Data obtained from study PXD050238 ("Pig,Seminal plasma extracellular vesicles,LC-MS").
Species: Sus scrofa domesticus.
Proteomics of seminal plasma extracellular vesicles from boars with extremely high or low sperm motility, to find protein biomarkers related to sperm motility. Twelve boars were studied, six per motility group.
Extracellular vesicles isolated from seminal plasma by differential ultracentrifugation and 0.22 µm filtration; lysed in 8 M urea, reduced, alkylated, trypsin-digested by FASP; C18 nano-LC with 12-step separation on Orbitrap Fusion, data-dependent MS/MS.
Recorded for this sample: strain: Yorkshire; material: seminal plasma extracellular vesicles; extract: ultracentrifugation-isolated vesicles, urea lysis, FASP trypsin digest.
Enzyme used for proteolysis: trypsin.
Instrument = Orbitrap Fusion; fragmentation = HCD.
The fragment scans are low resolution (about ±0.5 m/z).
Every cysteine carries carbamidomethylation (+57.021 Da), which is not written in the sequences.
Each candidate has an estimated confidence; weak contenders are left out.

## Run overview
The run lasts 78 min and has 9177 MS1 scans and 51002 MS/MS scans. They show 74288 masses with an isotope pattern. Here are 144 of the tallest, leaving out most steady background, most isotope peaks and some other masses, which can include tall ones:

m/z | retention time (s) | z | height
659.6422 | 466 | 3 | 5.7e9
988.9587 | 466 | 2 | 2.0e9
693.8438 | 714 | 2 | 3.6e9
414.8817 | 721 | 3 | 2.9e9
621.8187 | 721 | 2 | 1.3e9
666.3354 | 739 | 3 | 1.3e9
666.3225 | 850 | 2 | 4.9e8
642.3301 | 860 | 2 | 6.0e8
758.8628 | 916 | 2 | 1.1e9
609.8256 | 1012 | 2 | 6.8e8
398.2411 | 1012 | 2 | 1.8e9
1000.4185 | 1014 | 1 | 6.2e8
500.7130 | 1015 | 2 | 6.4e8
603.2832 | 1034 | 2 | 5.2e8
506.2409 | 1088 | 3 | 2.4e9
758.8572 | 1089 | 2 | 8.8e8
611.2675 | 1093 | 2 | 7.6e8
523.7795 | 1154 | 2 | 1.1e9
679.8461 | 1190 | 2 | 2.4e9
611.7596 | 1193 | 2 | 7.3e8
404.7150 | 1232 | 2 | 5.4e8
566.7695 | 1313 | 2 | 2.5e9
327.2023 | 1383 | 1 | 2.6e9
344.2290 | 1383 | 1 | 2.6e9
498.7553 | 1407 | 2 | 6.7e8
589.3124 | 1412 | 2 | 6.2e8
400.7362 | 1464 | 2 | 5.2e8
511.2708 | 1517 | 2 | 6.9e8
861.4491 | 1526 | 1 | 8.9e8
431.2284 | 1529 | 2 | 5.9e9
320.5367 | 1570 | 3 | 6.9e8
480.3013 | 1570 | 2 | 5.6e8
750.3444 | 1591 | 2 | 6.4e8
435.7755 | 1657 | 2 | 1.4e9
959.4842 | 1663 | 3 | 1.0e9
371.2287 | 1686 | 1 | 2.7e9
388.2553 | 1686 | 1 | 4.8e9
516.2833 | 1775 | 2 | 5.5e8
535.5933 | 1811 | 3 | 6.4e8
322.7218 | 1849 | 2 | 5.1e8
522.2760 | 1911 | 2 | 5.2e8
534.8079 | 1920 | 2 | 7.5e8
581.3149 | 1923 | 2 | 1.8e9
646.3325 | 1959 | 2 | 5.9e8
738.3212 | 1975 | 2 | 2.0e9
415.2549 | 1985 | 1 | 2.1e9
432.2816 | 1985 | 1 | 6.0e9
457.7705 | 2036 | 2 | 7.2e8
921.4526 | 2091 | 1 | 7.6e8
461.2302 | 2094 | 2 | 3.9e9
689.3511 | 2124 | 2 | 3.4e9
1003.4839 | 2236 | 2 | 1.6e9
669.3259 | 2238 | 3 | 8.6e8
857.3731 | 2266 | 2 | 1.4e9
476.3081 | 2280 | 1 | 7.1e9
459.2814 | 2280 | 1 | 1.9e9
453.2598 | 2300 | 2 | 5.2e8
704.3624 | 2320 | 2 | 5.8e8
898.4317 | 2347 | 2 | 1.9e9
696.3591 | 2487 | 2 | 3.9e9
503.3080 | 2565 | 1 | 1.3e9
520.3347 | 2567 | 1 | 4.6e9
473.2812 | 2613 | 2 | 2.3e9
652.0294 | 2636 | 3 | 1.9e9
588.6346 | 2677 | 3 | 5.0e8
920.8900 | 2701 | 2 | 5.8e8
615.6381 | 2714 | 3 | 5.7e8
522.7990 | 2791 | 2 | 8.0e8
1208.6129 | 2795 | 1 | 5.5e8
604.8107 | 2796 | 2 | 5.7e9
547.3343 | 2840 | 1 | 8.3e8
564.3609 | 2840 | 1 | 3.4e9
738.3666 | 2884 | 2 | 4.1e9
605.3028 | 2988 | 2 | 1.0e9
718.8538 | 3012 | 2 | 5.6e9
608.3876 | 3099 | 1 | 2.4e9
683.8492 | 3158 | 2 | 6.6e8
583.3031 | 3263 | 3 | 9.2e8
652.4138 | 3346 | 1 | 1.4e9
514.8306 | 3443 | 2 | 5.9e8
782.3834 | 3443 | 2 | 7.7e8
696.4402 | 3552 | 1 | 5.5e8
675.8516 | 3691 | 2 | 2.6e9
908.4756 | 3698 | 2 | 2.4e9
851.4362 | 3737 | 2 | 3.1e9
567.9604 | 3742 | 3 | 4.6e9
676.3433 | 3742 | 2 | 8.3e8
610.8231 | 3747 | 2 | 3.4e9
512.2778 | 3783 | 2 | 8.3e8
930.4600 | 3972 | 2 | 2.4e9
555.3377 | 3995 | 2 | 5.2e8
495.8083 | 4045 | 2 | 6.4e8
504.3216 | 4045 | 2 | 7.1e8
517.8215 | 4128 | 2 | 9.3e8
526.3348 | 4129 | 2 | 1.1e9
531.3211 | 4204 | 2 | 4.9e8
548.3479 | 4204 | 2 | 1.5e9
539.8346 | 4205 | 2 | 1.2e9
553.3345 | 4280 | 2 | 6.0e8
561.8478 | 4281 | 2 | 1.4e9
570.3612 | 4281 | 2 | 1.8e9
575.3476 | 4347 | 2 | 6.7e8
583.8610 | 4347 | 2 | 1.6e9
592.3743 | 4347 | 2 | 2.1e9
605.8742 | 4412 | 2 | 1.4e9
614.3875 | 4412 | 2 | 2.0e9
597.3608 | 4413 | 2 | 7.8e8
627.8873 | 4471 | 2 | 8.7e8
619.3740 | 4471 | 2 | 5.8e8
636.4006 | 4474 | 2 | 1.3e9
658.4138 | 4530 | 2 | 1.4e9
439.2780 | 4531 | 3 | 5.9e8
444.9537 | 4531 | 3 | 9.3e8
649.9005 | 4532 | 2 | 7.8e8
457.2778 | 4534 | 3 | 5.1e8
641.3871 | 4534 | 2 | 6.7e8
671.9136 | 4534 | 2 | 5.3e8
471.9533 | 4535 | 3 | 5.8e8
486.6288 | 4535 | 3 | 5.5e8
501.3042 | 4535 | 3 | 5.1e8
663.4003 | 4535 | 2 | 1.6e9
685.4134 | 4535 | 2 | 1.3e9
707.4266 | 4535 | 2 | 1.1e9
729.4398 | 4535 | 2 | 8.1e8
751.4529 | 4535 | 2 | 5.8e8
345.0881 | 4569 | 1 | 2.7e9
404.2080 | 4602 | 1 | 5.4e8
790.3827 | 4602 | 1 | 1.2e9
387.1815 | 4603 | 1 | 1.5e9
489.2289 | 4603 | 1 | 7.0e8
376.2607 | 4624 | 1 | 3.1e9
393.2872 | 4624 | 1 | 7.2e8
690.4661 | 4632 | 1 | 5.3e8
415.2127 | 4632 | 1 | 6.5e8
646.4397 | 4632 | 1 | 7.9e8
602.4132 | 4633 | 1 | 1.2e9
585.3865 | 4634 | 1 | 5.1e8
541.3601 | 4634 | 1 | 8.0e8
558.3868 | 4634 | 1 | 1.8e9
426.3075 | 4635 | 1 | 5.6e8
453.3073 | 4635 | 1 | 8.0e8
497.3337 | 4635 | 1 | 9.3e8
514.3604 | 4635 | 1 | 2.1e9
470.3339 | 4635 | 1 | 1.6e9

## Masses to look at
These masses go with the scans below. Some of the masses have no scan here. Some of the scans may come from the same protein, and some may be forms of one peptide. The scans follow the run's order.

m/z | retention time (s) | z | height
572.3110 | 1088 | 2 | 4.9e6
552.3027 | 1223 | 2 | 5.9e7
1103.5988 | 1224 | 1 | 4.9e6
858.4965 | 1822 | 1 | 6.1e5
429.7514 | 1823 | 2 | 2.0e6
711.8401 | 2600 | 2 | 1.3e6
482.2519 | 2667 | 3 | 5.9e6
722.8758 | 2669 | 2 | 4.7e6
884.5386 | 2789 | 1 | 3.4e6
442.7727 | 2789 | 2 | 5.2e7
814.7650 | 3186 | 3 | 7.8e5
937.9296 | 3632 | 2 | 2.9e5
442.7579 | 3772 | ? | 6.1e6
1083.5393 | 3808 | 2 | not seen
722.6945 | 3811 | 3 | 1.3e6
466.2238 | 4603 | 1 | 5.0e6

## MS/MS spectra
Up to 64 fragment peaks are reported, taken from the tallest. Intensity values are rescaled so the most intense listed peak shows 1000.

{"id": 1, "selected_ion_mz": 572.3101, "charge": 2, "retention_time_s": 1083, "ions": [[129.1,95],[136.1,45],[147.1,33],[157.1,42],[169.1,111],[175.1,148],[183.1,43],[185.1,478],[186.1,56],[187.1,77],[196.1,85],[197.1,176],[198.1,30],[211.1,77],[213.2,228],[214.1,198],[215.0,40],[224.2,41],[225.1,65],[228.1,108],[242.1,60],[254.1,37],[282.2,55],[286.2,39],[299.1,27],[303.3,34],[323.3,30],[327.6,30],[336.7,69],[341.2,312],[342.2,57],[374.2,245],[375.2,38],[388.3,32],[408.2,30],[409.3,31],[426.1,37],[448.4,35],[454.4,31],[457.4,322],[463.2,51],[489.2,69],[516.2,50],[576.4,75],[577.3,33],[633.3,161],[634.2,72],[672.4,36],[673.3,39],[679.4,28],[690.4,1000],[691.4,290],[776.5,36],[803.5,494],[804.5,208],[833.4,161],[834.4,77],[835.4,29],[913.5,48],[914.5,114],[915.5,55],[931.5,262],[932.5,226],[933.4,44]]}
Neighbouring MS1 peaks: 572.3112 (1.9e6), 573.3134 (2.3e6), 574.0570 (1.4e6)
Likeliest peptide: LVQIGGSN(deam)AQR
Estimated confidence: good
Protein: Tetratricopeptide repeat protein 38 (A0A480V890)
Assigned peaks: y1-H2O at 157.1; y1 at 175.1; a2 at 185.1; b2-NH3 at 196.1; b2 at 213.2; y2-NH3 at 286.2; y2 at 303.3; b3-H2O at 323.3; b3 at 341.2; y3 at 374.2; y3 13C at 375.2; b4 at 454.4; y9-H2O++ at 457.4; y4 at 489.2; y5 at 576.4; y5 13C at 577.3; y6 at 633.3; y6 13C at 634.2; y7-NH3 at 673.3; y7 at 690.4; y7 13C at 691.4; y8 at 803.5; y8 13C at 804.5; y9-H2O at 913.5; y9-NH3 at 914.5; y9-NH3 13C at 915.5; y9 at 931.5

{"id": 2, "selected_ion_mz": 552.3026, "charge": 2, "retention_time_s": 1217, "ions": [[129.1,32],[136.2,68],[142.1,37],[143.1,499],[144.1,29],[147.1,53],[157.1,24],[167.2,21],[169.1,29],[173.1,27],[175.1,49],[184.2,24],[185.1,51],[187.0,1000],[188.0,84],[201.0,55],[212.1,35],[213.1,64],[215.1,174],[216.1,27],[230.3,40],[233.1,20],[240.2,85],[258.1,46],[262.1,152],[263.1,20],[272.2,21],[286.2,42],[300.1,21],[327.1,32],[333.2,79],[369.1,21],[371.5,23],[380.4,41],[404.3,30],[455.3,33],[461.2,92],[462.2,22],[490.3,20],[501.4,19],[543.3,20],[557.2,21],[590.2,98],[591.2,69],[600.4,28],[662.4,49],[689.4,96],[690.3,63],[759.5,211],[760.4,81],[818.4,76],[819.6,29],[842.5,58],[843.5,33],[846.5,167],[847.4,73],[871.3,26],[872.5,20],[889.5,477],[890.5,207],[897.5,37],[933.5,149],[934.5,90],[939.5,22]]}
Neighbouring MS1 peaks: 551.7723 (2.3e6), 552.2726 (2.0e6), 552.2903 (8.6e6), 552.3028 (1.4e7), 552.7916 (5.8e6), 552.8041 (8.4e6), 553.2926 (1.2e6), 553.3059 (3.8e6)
Likeliest peptide: TIAEVEGASVK
Estimated confidence: firm
Protein: Arrestin domain-containing protein 1 isoform 1 (A0A480T0X8)
Assigned peaks: y1-H2O at 129.1; y1 at 147.1; a2 at 187.0; b2 at 215.1; a3 at 258.1; b3 at 286.2; y3 at 333.2; y4 at 404.3; y5 at 461.2; y5 13C at 462.2; y6 at 590.2; y7 at 689.4; y8 at 818.4; y8 13C at 819.6; y9 at 889.5; y9 13C at 890.5; b10-H2O at 939.5

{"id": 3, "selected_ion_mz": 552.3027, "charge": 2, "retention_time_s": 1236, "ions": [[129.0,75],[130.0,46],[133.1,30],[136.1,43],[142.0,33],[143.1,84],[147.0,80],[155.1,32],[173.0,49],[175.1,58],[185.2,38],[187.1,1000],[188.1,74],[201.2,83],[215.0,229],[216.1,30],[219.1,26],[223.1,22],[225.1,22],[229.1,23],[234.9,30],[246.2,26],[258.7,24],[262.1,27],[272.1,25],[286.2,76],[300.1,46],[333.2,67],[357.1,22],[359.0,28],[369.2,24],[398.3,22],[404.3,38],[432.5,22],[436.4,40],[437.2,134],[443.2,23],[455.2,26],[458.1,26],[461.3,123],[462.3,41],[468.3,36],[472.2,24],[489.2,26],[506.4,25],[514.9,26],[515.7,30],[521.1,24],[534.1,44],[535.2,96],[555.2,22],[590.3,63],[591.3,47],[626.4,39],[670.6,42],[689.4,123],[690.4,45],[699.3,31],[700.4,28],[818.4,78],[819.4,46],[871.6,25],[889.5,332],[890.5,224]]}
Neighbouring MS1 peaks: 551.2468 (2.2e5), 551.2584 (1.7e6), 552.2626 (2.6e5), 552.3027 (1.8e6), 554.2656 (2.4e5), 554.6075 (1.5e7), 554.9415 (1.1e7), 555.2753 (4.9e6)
Same precursor as scan 2 and at about the same time. The peaks in common include scan 2's y1, y3, y4, y5, y6, y7, y8 and y9.
Likeliest peptide: TIAEVEGASVK
Estimated confidence: firm
Protein: Arrestin domain-containing protein 1 isoform 1 (A0A480T0X8)
Assigned peaks: y1 at 147.0; a2 at 187.1; b2 at 215.0; y2-NH3 at 229.1; y2 at 246.2; b3 at 286.2; y3 at 333.2; y4 at 404.3; y5 at 461.3; y5 13C at 462.3; y6 at 590.3; y7 at 689.4; y7 13C at 690.4; b7 at 700.4; y8 at 818.4; y8 13C at 819.4; y9 at 889.5; y9 13C at 890.5

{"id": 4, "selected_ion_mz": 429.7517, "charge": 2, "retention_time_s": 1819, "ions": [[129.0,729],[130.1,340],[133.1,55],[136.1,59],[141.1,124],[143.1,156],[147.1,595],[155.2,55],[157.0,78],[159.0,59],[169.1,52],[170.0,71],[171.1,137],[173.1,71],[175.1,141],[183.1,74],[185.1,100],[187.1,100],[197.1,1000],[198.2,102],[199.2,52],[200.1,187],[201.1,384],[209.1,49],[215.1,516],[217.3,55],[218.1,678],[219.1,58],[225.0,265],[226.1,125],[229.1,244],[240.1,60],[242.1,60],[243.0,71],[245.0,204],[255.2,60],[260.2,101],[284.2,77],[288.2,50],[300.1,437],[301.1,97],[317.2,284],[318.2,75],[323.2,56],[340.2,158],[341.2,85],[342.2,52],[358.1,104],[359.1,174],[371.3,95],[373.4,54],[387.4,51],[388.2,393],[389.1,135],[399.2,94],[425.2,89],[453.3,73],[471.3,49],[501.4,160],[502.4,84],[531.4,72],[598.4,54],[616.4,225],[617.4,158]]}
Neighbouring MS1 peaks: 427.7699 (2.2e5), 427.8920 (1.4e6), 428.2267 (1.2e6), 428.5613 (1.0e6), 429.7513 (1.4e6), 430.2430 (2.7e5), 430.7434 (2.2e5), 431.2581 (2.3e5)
Likeliest peptide: ELDLAVAK
Estimated confidence: firm
Protein: Tetratricopeptide repeat protein 38 (A0A480V890)
Assigned peaks: y1-H2O at 129.0; y1 at 147.1; y2-H2O at 200.1; y2-NH3 at 201.1; a2 at 215.1; y2 at 218.1; b2-H2O at 225.0; b2 at 243.0; y3 at 317.2; b3-H2O at 340.2; b3 at 358.1; y4 at 388.2; y4 13C at 389.1; b4-H2O at 453.3; b4 at 471.3; y5 at 501.4; y6-H2O at 598.4; y6 at 616.4

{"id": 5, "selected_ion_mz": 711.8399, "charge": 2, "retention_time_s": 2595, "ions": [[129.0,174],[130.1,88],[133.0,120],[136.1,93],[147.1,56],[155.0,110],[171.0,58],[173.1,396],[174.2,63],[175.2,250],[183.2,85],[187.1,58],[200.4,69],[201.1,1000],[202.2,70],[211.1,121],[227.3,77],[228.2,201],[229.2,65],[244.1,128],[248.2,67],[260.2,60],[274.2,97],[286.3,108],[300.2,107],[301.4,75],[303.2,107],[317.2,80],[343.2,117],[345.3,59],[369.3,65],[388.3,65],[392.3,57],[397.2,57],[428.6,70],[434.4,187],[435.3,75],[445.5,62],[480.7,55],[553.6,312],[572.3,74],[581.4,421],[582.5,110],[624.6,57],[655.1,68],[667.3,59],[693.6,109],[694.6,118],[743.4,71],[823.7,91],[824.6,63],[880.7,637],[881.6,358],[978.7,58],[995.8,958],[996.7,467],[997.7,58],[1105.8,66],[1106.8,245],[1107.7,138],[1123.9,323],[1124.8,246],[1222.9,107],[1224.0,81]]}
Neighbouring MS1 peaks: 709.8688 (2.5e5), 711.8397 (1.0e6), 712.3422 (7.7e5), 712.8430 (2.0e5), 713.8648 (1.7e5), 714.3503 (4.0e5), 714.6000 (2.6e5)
Likeliest peptide: AEVQDGLEFMQR
Estimated confidence: firm
Protein: Tetratricopeptide repeat protein 38 (A0A480V890)
Assigned peaks: a2 at 173.1; y1 at 175.2; b2-H2O at 183.2; b2 at 201.1; y2-NH3 at 286.3; b3 at 300.2; y2 at 303.2; y3 at 434.4; y3 13C at 435.3; y9-H2O++ at 553.6; y4 at 581.4; y4 13C at 582.5; y6 at 823.7; y7 at 880.7; y7 13C at 881.6; y8-NH3 at 978.7; y8 at 995.8; y8 13C at 996.7; y9-H2O at 1105.8; y9-NH3 at 1106.8; y9-NH3 13C at 1107.7; y9 at 1123.9; y9 13C at 1124.8; y10 at 1222.9; y10 13C at 1224.0

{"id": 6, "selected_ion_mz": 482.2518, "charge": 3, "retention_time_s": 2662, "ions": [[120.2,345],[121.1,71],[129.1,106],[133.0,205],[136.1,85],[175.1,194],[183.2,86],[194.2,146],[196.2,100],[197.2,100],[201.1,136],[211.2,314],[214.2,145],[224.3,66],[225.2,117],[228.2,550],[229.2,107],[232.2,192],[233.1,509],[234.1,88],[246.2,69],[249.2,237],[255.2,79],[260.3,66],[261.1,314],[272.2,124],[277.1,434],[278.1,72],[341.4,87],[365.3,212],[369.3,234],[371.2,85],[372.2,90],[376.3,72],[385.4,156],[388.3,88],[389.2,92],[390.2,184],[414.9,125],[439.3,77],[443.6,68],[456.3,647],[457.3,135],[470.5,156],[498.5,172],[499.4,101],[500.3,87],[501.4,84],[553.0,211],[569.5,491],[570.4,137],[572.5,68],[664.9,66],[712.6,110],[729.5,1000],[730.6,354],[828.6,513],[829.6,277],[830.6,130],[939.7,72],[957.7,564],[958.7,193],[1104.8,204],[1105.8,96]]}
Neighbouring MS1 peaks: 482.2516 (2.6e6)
Likeliest peptide: VQLFEVCLSHGR
Estimated confidence: firm
Protein: Arrestin domain-containing protein 1 isoform 1 (A0A480T0X8)
Assigned peaks: Imm-F at 120.2; y1 at 175.1; b2-NH3 at 211.2; y2-H2O at 214.2; b2 at 228.2; y2 at 232.2; y7+++ at 277.1; b3 at 341.4; y6++ at 365.3; y3 at 369.3; y7++ at 414.9; y4 at 456.3; y4 13C at 457.3; y8-H2O++ or b4-H2O at 470.5; y9++ at 553.0; y5 at 569.5; y5 13C at 570.4; y6 at 729.5; y6 13C at 730.6; y7 at 828.6; y7 13C at 829.6; y8-H2O at 939.7; y8 at 957.7; y8 13C at 958.7; y9 at 1104.8; y9 13C at 1105.8

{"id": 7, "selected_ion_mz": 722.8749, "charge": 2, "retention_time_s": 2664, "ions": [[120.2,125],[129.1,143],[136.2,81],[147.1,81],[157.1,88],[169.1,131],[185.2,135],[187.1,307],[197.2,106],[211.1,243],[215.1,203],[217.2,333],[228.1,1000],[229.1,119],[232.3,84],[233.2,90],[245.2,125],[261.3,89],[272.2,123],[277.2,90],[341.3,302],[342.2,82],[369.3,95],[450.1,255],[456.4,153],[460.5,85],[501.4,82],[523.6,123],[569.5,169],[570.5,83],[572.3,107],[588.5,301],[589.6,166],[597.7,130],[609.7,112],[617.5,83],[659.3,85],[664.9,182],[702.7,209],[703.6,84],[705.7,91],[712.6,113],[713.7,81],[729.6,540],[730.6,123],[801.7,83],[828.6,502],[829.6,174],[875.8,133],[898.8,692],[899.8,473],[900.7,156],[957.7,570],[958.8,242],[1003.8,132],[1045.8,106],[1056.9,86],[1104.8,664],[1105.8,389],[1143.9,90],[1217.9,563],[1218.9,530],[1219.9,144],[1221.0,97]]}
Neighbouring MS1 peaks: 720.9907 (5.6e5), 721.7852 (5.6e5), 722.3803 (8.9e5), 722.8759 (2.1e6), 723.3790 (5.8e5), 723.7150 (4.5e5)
Same neutral mass as scan 6, at another charge and at about the same time. Shared peaks include that scan's y2, y3, y4, y5, y6, y7, y8 and y9.
Likeliest peptide: VQLFEVCLSHGR
Estimated confidence: firm
Protein: Arrestin domain-containing protein 1 isoform 1 (A0A480T0X8)
Assigned peaks: Imm-F at 120.2; b2-NH3 at 211.1; b2 at 228.1; y2 at 232.3; b3 at 341.3; y3 at 369.3; y4 at 456.4; a4 at 460.5; y5 at 569.5; y5 13C at 570.5; y10++ at 609.7; b5 at 617.5; y6 at 729.6; y6 13C at 730.6; y7 at 828.6; y7 13C at 829.6; y8 at 957.7; y8 13C at 958.8; y9 at 1104.8; y9 13C at 1105.8; y10 at 1217.9; y10 13C at 1218.9

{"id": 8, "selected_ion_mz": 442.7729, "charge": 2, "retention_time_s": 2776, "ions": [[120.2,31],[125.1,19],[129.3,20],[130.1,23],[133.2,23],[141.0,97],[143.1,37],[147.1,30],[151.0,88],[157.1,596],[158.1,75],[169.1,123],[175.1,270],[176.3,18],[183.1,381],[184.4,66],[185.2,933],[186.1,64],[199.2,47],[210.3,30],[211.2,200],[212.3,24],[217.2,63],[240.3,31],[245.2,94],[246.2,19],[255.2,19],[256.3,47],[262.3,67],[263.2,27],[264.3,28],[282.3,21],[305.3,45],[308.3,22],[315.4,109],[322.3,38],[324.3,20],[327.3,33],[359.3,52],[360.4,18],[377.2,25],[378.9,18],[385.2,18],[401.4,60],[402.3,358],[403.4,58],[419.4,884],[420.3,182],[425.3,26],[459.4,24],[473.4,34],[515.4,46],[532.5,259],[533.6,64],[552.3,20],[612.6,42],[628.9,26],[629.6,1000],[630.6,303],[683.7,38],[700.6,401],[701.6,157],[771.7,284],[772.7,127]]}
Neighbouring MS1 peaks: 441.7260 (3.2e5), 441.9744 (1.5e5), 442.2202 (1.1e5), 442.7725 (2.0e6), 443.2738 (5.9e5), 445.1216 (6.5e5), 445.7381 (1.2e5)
Likeliest peptide: LAAPLPFR
Estimated confidence: firm
Protein: Arrestin domain-containing protein 1 isoform 1 (A0A480T0X8)
Assigned peaks: Imm-F at 120.2; a2 or y1-H2O at 157.1; y1 at 175.1; b2 at 185.2; b3 at 256.3; y2-NH3 at 305.3; y5++ at 315.4; y2 at 322.3; y3-H2O at 401.4; y3-NH3 at 402.3; y3-NH3 13C at 403.4; y3 at 419.4; y3 13C at 420.3; y4-NH3 at 515.4; y4 at 532.5; y4 13C at 533.6; y5 at 629.6; y5 13C at 630.6; y6 at 700.6; y6 13C at 701.6; y7 at 771.7; y7 13C at 772.7

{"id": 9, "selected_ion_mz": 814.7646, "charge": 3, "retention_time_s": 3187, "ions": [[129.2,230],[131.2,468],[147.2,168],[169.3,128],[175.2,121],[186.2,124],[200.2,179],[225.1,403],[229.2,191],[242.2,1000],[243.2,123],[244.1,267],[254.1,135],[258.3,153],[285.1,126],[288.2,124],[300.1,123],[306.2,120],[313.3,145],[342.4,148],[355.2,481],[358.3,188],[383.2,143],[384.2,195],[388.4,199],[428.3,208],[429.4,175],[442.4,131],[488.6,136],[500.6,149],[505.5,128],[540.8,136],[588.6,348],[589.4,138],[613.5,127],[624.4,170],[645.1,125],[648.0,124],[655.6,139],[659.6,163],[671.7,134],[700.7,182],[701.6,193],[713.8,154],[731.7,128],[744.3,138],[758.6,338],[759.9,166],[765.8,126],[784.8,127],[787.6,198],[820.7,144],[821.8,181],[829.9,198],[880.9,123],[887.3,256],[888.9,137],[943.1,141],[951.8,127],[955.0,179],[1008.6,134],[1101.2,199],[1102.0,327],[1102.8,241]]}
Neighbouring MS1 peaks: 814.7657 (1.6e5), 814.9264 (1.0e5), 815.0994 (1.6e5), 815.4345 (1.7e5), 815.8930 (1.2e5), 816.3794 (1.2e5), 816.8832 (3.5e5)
Likeliest peptide: LQADIEN(deam)QSGKDTSPVVASLLQK
Estimated confidence: tentative
Also possible: LQADIENQ(deam)SGKDTSPVVASLLQK (speculative)
The doubt is over which residue is modified.
Protein: Arrestin domain-containing protein 1 isoform 1 (A0A480T0X8)
Assigned peaks (best match): y1 at 147.2; b2-NH3 at 225.1; b2 at 242.2; y2-NH3 at 258.3; b3 at 313.3; y3 at 388.4; b4 at 428.3; y5 at 588.6; y5 13C at 589.4; y6 at 659.6; b13++ at 701.6; y7 at 758.6; y15++ at 765.8; y16++ at 829.9; y17++ at 887.3; y18++ at 951.8; y21++ at 1101.2

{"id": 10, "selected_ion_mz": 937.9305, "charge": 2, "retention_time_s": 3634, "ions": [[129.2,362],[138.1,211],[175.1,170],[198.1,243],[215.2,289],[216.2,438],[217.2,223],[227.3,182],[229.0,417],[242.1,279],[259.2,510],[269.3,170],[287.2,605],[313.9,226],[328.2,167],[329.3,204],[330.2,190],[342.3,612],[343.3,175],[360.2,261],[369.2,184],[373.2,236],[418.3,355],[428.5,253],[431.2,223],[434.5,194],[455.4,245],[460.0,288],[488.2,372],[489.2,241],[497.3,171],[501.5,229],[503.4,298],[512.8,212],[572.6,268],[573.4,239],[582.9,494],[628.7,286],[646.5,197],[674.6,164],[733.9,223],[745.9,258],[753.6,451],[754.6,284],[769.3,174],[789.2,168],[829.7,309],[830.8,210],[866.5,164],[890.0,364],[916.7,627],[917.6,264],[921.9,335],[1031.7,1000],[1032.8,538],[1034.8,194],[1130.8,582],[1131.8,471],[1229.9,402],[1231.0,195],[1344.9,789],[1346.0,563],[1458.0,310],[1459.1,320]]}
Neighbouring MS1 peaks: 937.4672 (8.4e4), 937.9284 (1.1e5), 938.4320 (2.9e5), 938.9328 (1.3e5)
Likeliest peptide: ASGAMLDVVDSCSMLYR
Estimated confidence: firm
Protein: Tetratricopeptide repeat protein 38 (A0A480V890)
Assigned peaks: y1 at 175.1; b3-H2O at 198.1; b3 at 216.2; b4-H2O at 269.3; b4 at 287.2; b5 at 418.3; y3-NH3 at 434.5; a6 at 503.4; b7 at 646.5; y6 at 829.7; y6 13C at 830.8; y7 at 916.7; y7 13C at 917.6; y8 at 1031.7; y8 13C at 1032.8; y9 at 1130.8; y9 13C at 1131.8; y10 at 1229.9; y10 13C at 1231.0; y11 at 1344.9; y11 13C at 1346.0; y12 at 1458.0; y12 13C at 1459.1

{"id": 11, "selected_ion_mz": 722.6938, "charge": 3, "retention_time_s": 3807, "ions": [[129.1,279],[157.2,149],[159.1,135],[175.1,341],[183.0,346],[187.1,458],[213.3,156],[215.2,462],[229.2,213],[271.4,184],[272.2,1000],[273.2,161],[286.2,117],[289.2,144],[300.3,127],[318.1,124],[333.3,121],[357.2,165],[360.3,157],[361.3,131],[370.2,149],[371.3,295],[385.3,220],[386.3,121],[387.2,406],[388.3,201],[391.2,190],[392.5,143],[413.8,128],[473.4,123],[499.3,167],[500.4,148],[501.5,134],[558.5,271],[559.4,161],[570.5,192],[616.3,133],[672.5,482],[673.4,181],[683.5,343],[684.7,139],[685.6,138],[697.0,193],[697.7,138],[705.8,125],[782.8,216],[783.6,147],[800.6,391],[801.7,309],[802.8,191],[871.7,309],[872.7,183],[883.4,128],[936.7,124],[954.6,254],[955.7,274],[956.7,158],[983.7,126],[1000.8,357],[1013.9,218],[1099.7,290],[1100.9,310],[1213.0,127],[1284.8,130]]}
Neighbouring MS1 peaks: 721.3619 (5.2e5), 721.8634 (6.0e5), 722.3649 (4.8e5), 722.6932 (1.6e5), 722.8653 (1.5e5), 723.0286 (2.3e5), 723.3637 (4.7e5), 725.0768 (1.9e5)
Likeliest peptide: DVGLPLCQALVEAQNGNPDR
Estimated confidence: firm
Protein: Tetratricopeptide repeat protein 38 (A0A480V890)
Assigned peaks: y1 at 175.1; a2 at 187.1; b2 at 215.2; b3 at 272.2; b4 at 385.3; y3 at 387.2; y5 at 558.5; y6 at 672.5; y6 13C at 673.4; y7 at 800.6; y8 at 871.7; y8 13C at 872.7; b9-H2O at 936.7; b9 at 954.6; y9 at 1000.8; y10 at 1099.7

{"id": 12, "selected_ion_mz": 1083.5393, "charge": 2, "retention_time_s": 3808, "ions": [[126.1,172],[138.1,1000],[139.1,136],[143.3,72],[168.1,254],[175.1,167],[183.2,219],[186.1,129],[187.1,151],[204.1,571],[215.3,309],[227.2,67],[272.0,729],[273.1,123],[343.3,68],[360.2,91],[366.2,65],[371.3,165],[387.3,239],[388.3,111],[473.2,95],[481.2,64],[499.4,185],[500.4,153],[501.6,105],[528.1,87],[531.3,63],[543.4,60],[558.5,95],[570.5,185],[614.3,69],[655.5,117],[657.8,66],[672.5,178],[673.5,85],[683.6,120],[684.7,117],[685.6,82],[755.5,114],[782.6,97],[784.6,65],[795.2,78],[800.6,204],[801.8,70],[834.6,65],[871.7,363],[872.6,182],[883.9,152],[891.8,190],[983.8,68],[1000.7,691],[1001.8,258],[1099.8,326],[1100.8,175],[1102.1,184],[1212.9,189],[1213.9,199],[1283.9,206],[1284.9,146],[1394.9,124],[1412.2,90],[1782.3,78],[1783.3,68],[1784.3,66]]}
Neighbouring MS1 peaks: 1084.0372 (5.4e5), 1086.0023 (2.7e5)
The same neutral mass as scan 11, at another charge and at about the same time. The peaks in common include scan 11's b2, y3, y5, y6, y7, y8, y9 and y10.
Likeliest peptide: DVGLPLCQALVEAQNGNPDR
Estimated confidence: firm
Protein: Tetratricopeptide repeat protein 38 (A0A480V890)
Assigned peaks: b2 at 215.3; y3 at 387.3; y5 at 558.5; y6-NH3 at 655.5; y6 at 672.5; y6 13C at 673.5; y7-H2O at 782.6; y7 at 800.6; y7 13C at 801.8; y8 at 871.7; y8 13C at 872.6; b8 at 883.9; y16++ at 891.8; y9 at 1000.7; y9 13C at 1001.8; y10 at 1099.8; y10 13C at 1100.8; y11 at 1212.9; y12 at 1283.9; y12 13C at 1284.9; y13-NH3 at 1394.9

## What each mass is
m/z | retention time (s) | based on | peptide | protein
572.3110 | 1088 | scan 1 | LVQIGGSN(deam)AQR | Tetratricopeptide repeat protein 38 (A0A480V890)
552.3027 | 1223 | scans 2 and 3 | TIAEVEGASVK | Arrestin domain-containing protein 1 isoform 1 (A0A480T0X8)
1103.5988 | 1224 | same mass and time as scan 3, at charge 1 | TIAEVEGASVK | Arrestin domain-containing protein 1 isoform 1 (A0A480T0X8)
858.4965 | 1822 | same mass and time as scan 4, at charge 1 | ELDLAVAK | Tetratricopeptide repeat protein 38 (A0A480V890)
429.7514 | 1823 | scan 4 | ELDLAVAK | Tetratricopeptide repeat protein 38 (A0A480V890)
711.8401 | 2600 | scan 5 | AEVQDGLEFMQR | Tetratricopeptide repeat protein 38 (A0A480V890)
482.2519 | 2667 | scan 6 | VQLFEVCLSHGR | Arrestin domain-containing protein 1 isoform 1 (A0A480T0X8)
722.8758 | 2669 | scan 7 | VQLFEVCLSHGR | Arrestin domain-containing protein 1 isoform 1 (A0A480T0X8)
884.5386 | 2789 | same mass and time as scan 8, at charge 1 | LAAPLPFR | Arrestin domain-containing protein 1 isoform 1 (A0A480T0X8)
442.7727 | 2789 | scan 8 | LAAPLPFR | Arrestin domain-containing protein 1 isoform 1 (A0A480T0X8)
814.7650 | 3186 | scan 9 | LQADIEN(deam)QSGKDTSPVVASLLQK (site uncertain) | Arrestin domain-containing protein 1 isoform 1 (A0A480T0X8)
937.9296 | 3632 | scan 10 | ASGAMLDVVDSCSMLYR | Tetratricopeptide repeat protein 38 (A0A480V890)
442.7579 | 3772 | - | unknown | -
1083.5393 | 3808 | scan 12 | DVGLPLCQALVEAQNGNPDR | Tetratricopeptide repeat protein 38 (A0A480V890)
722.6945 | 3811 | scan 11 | DVGLPLCQALVEAQNGNPDR | Tetratricopeptide repeat protein 38 (A0A480V890)
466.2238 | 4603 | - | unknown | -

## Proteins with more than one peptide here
- Scans 1, 4, 5, 10, 11 and 12: 5 peptides of Tetratricopeptide repeat protein 38 (A0A480V890). These scans cover residues 88-95, 228-239, 285-301, 374-393 and 405-415 of its 469 residues.
- Scans 2, 3, 6, 7, 8 and 9: 4 peptides of Arrestin domain-containing protein 1 isoform 1 (A0A480T0X8). These scans cover residues 4-15, 32-39, 218-240 and 254-264 of its 460 residues.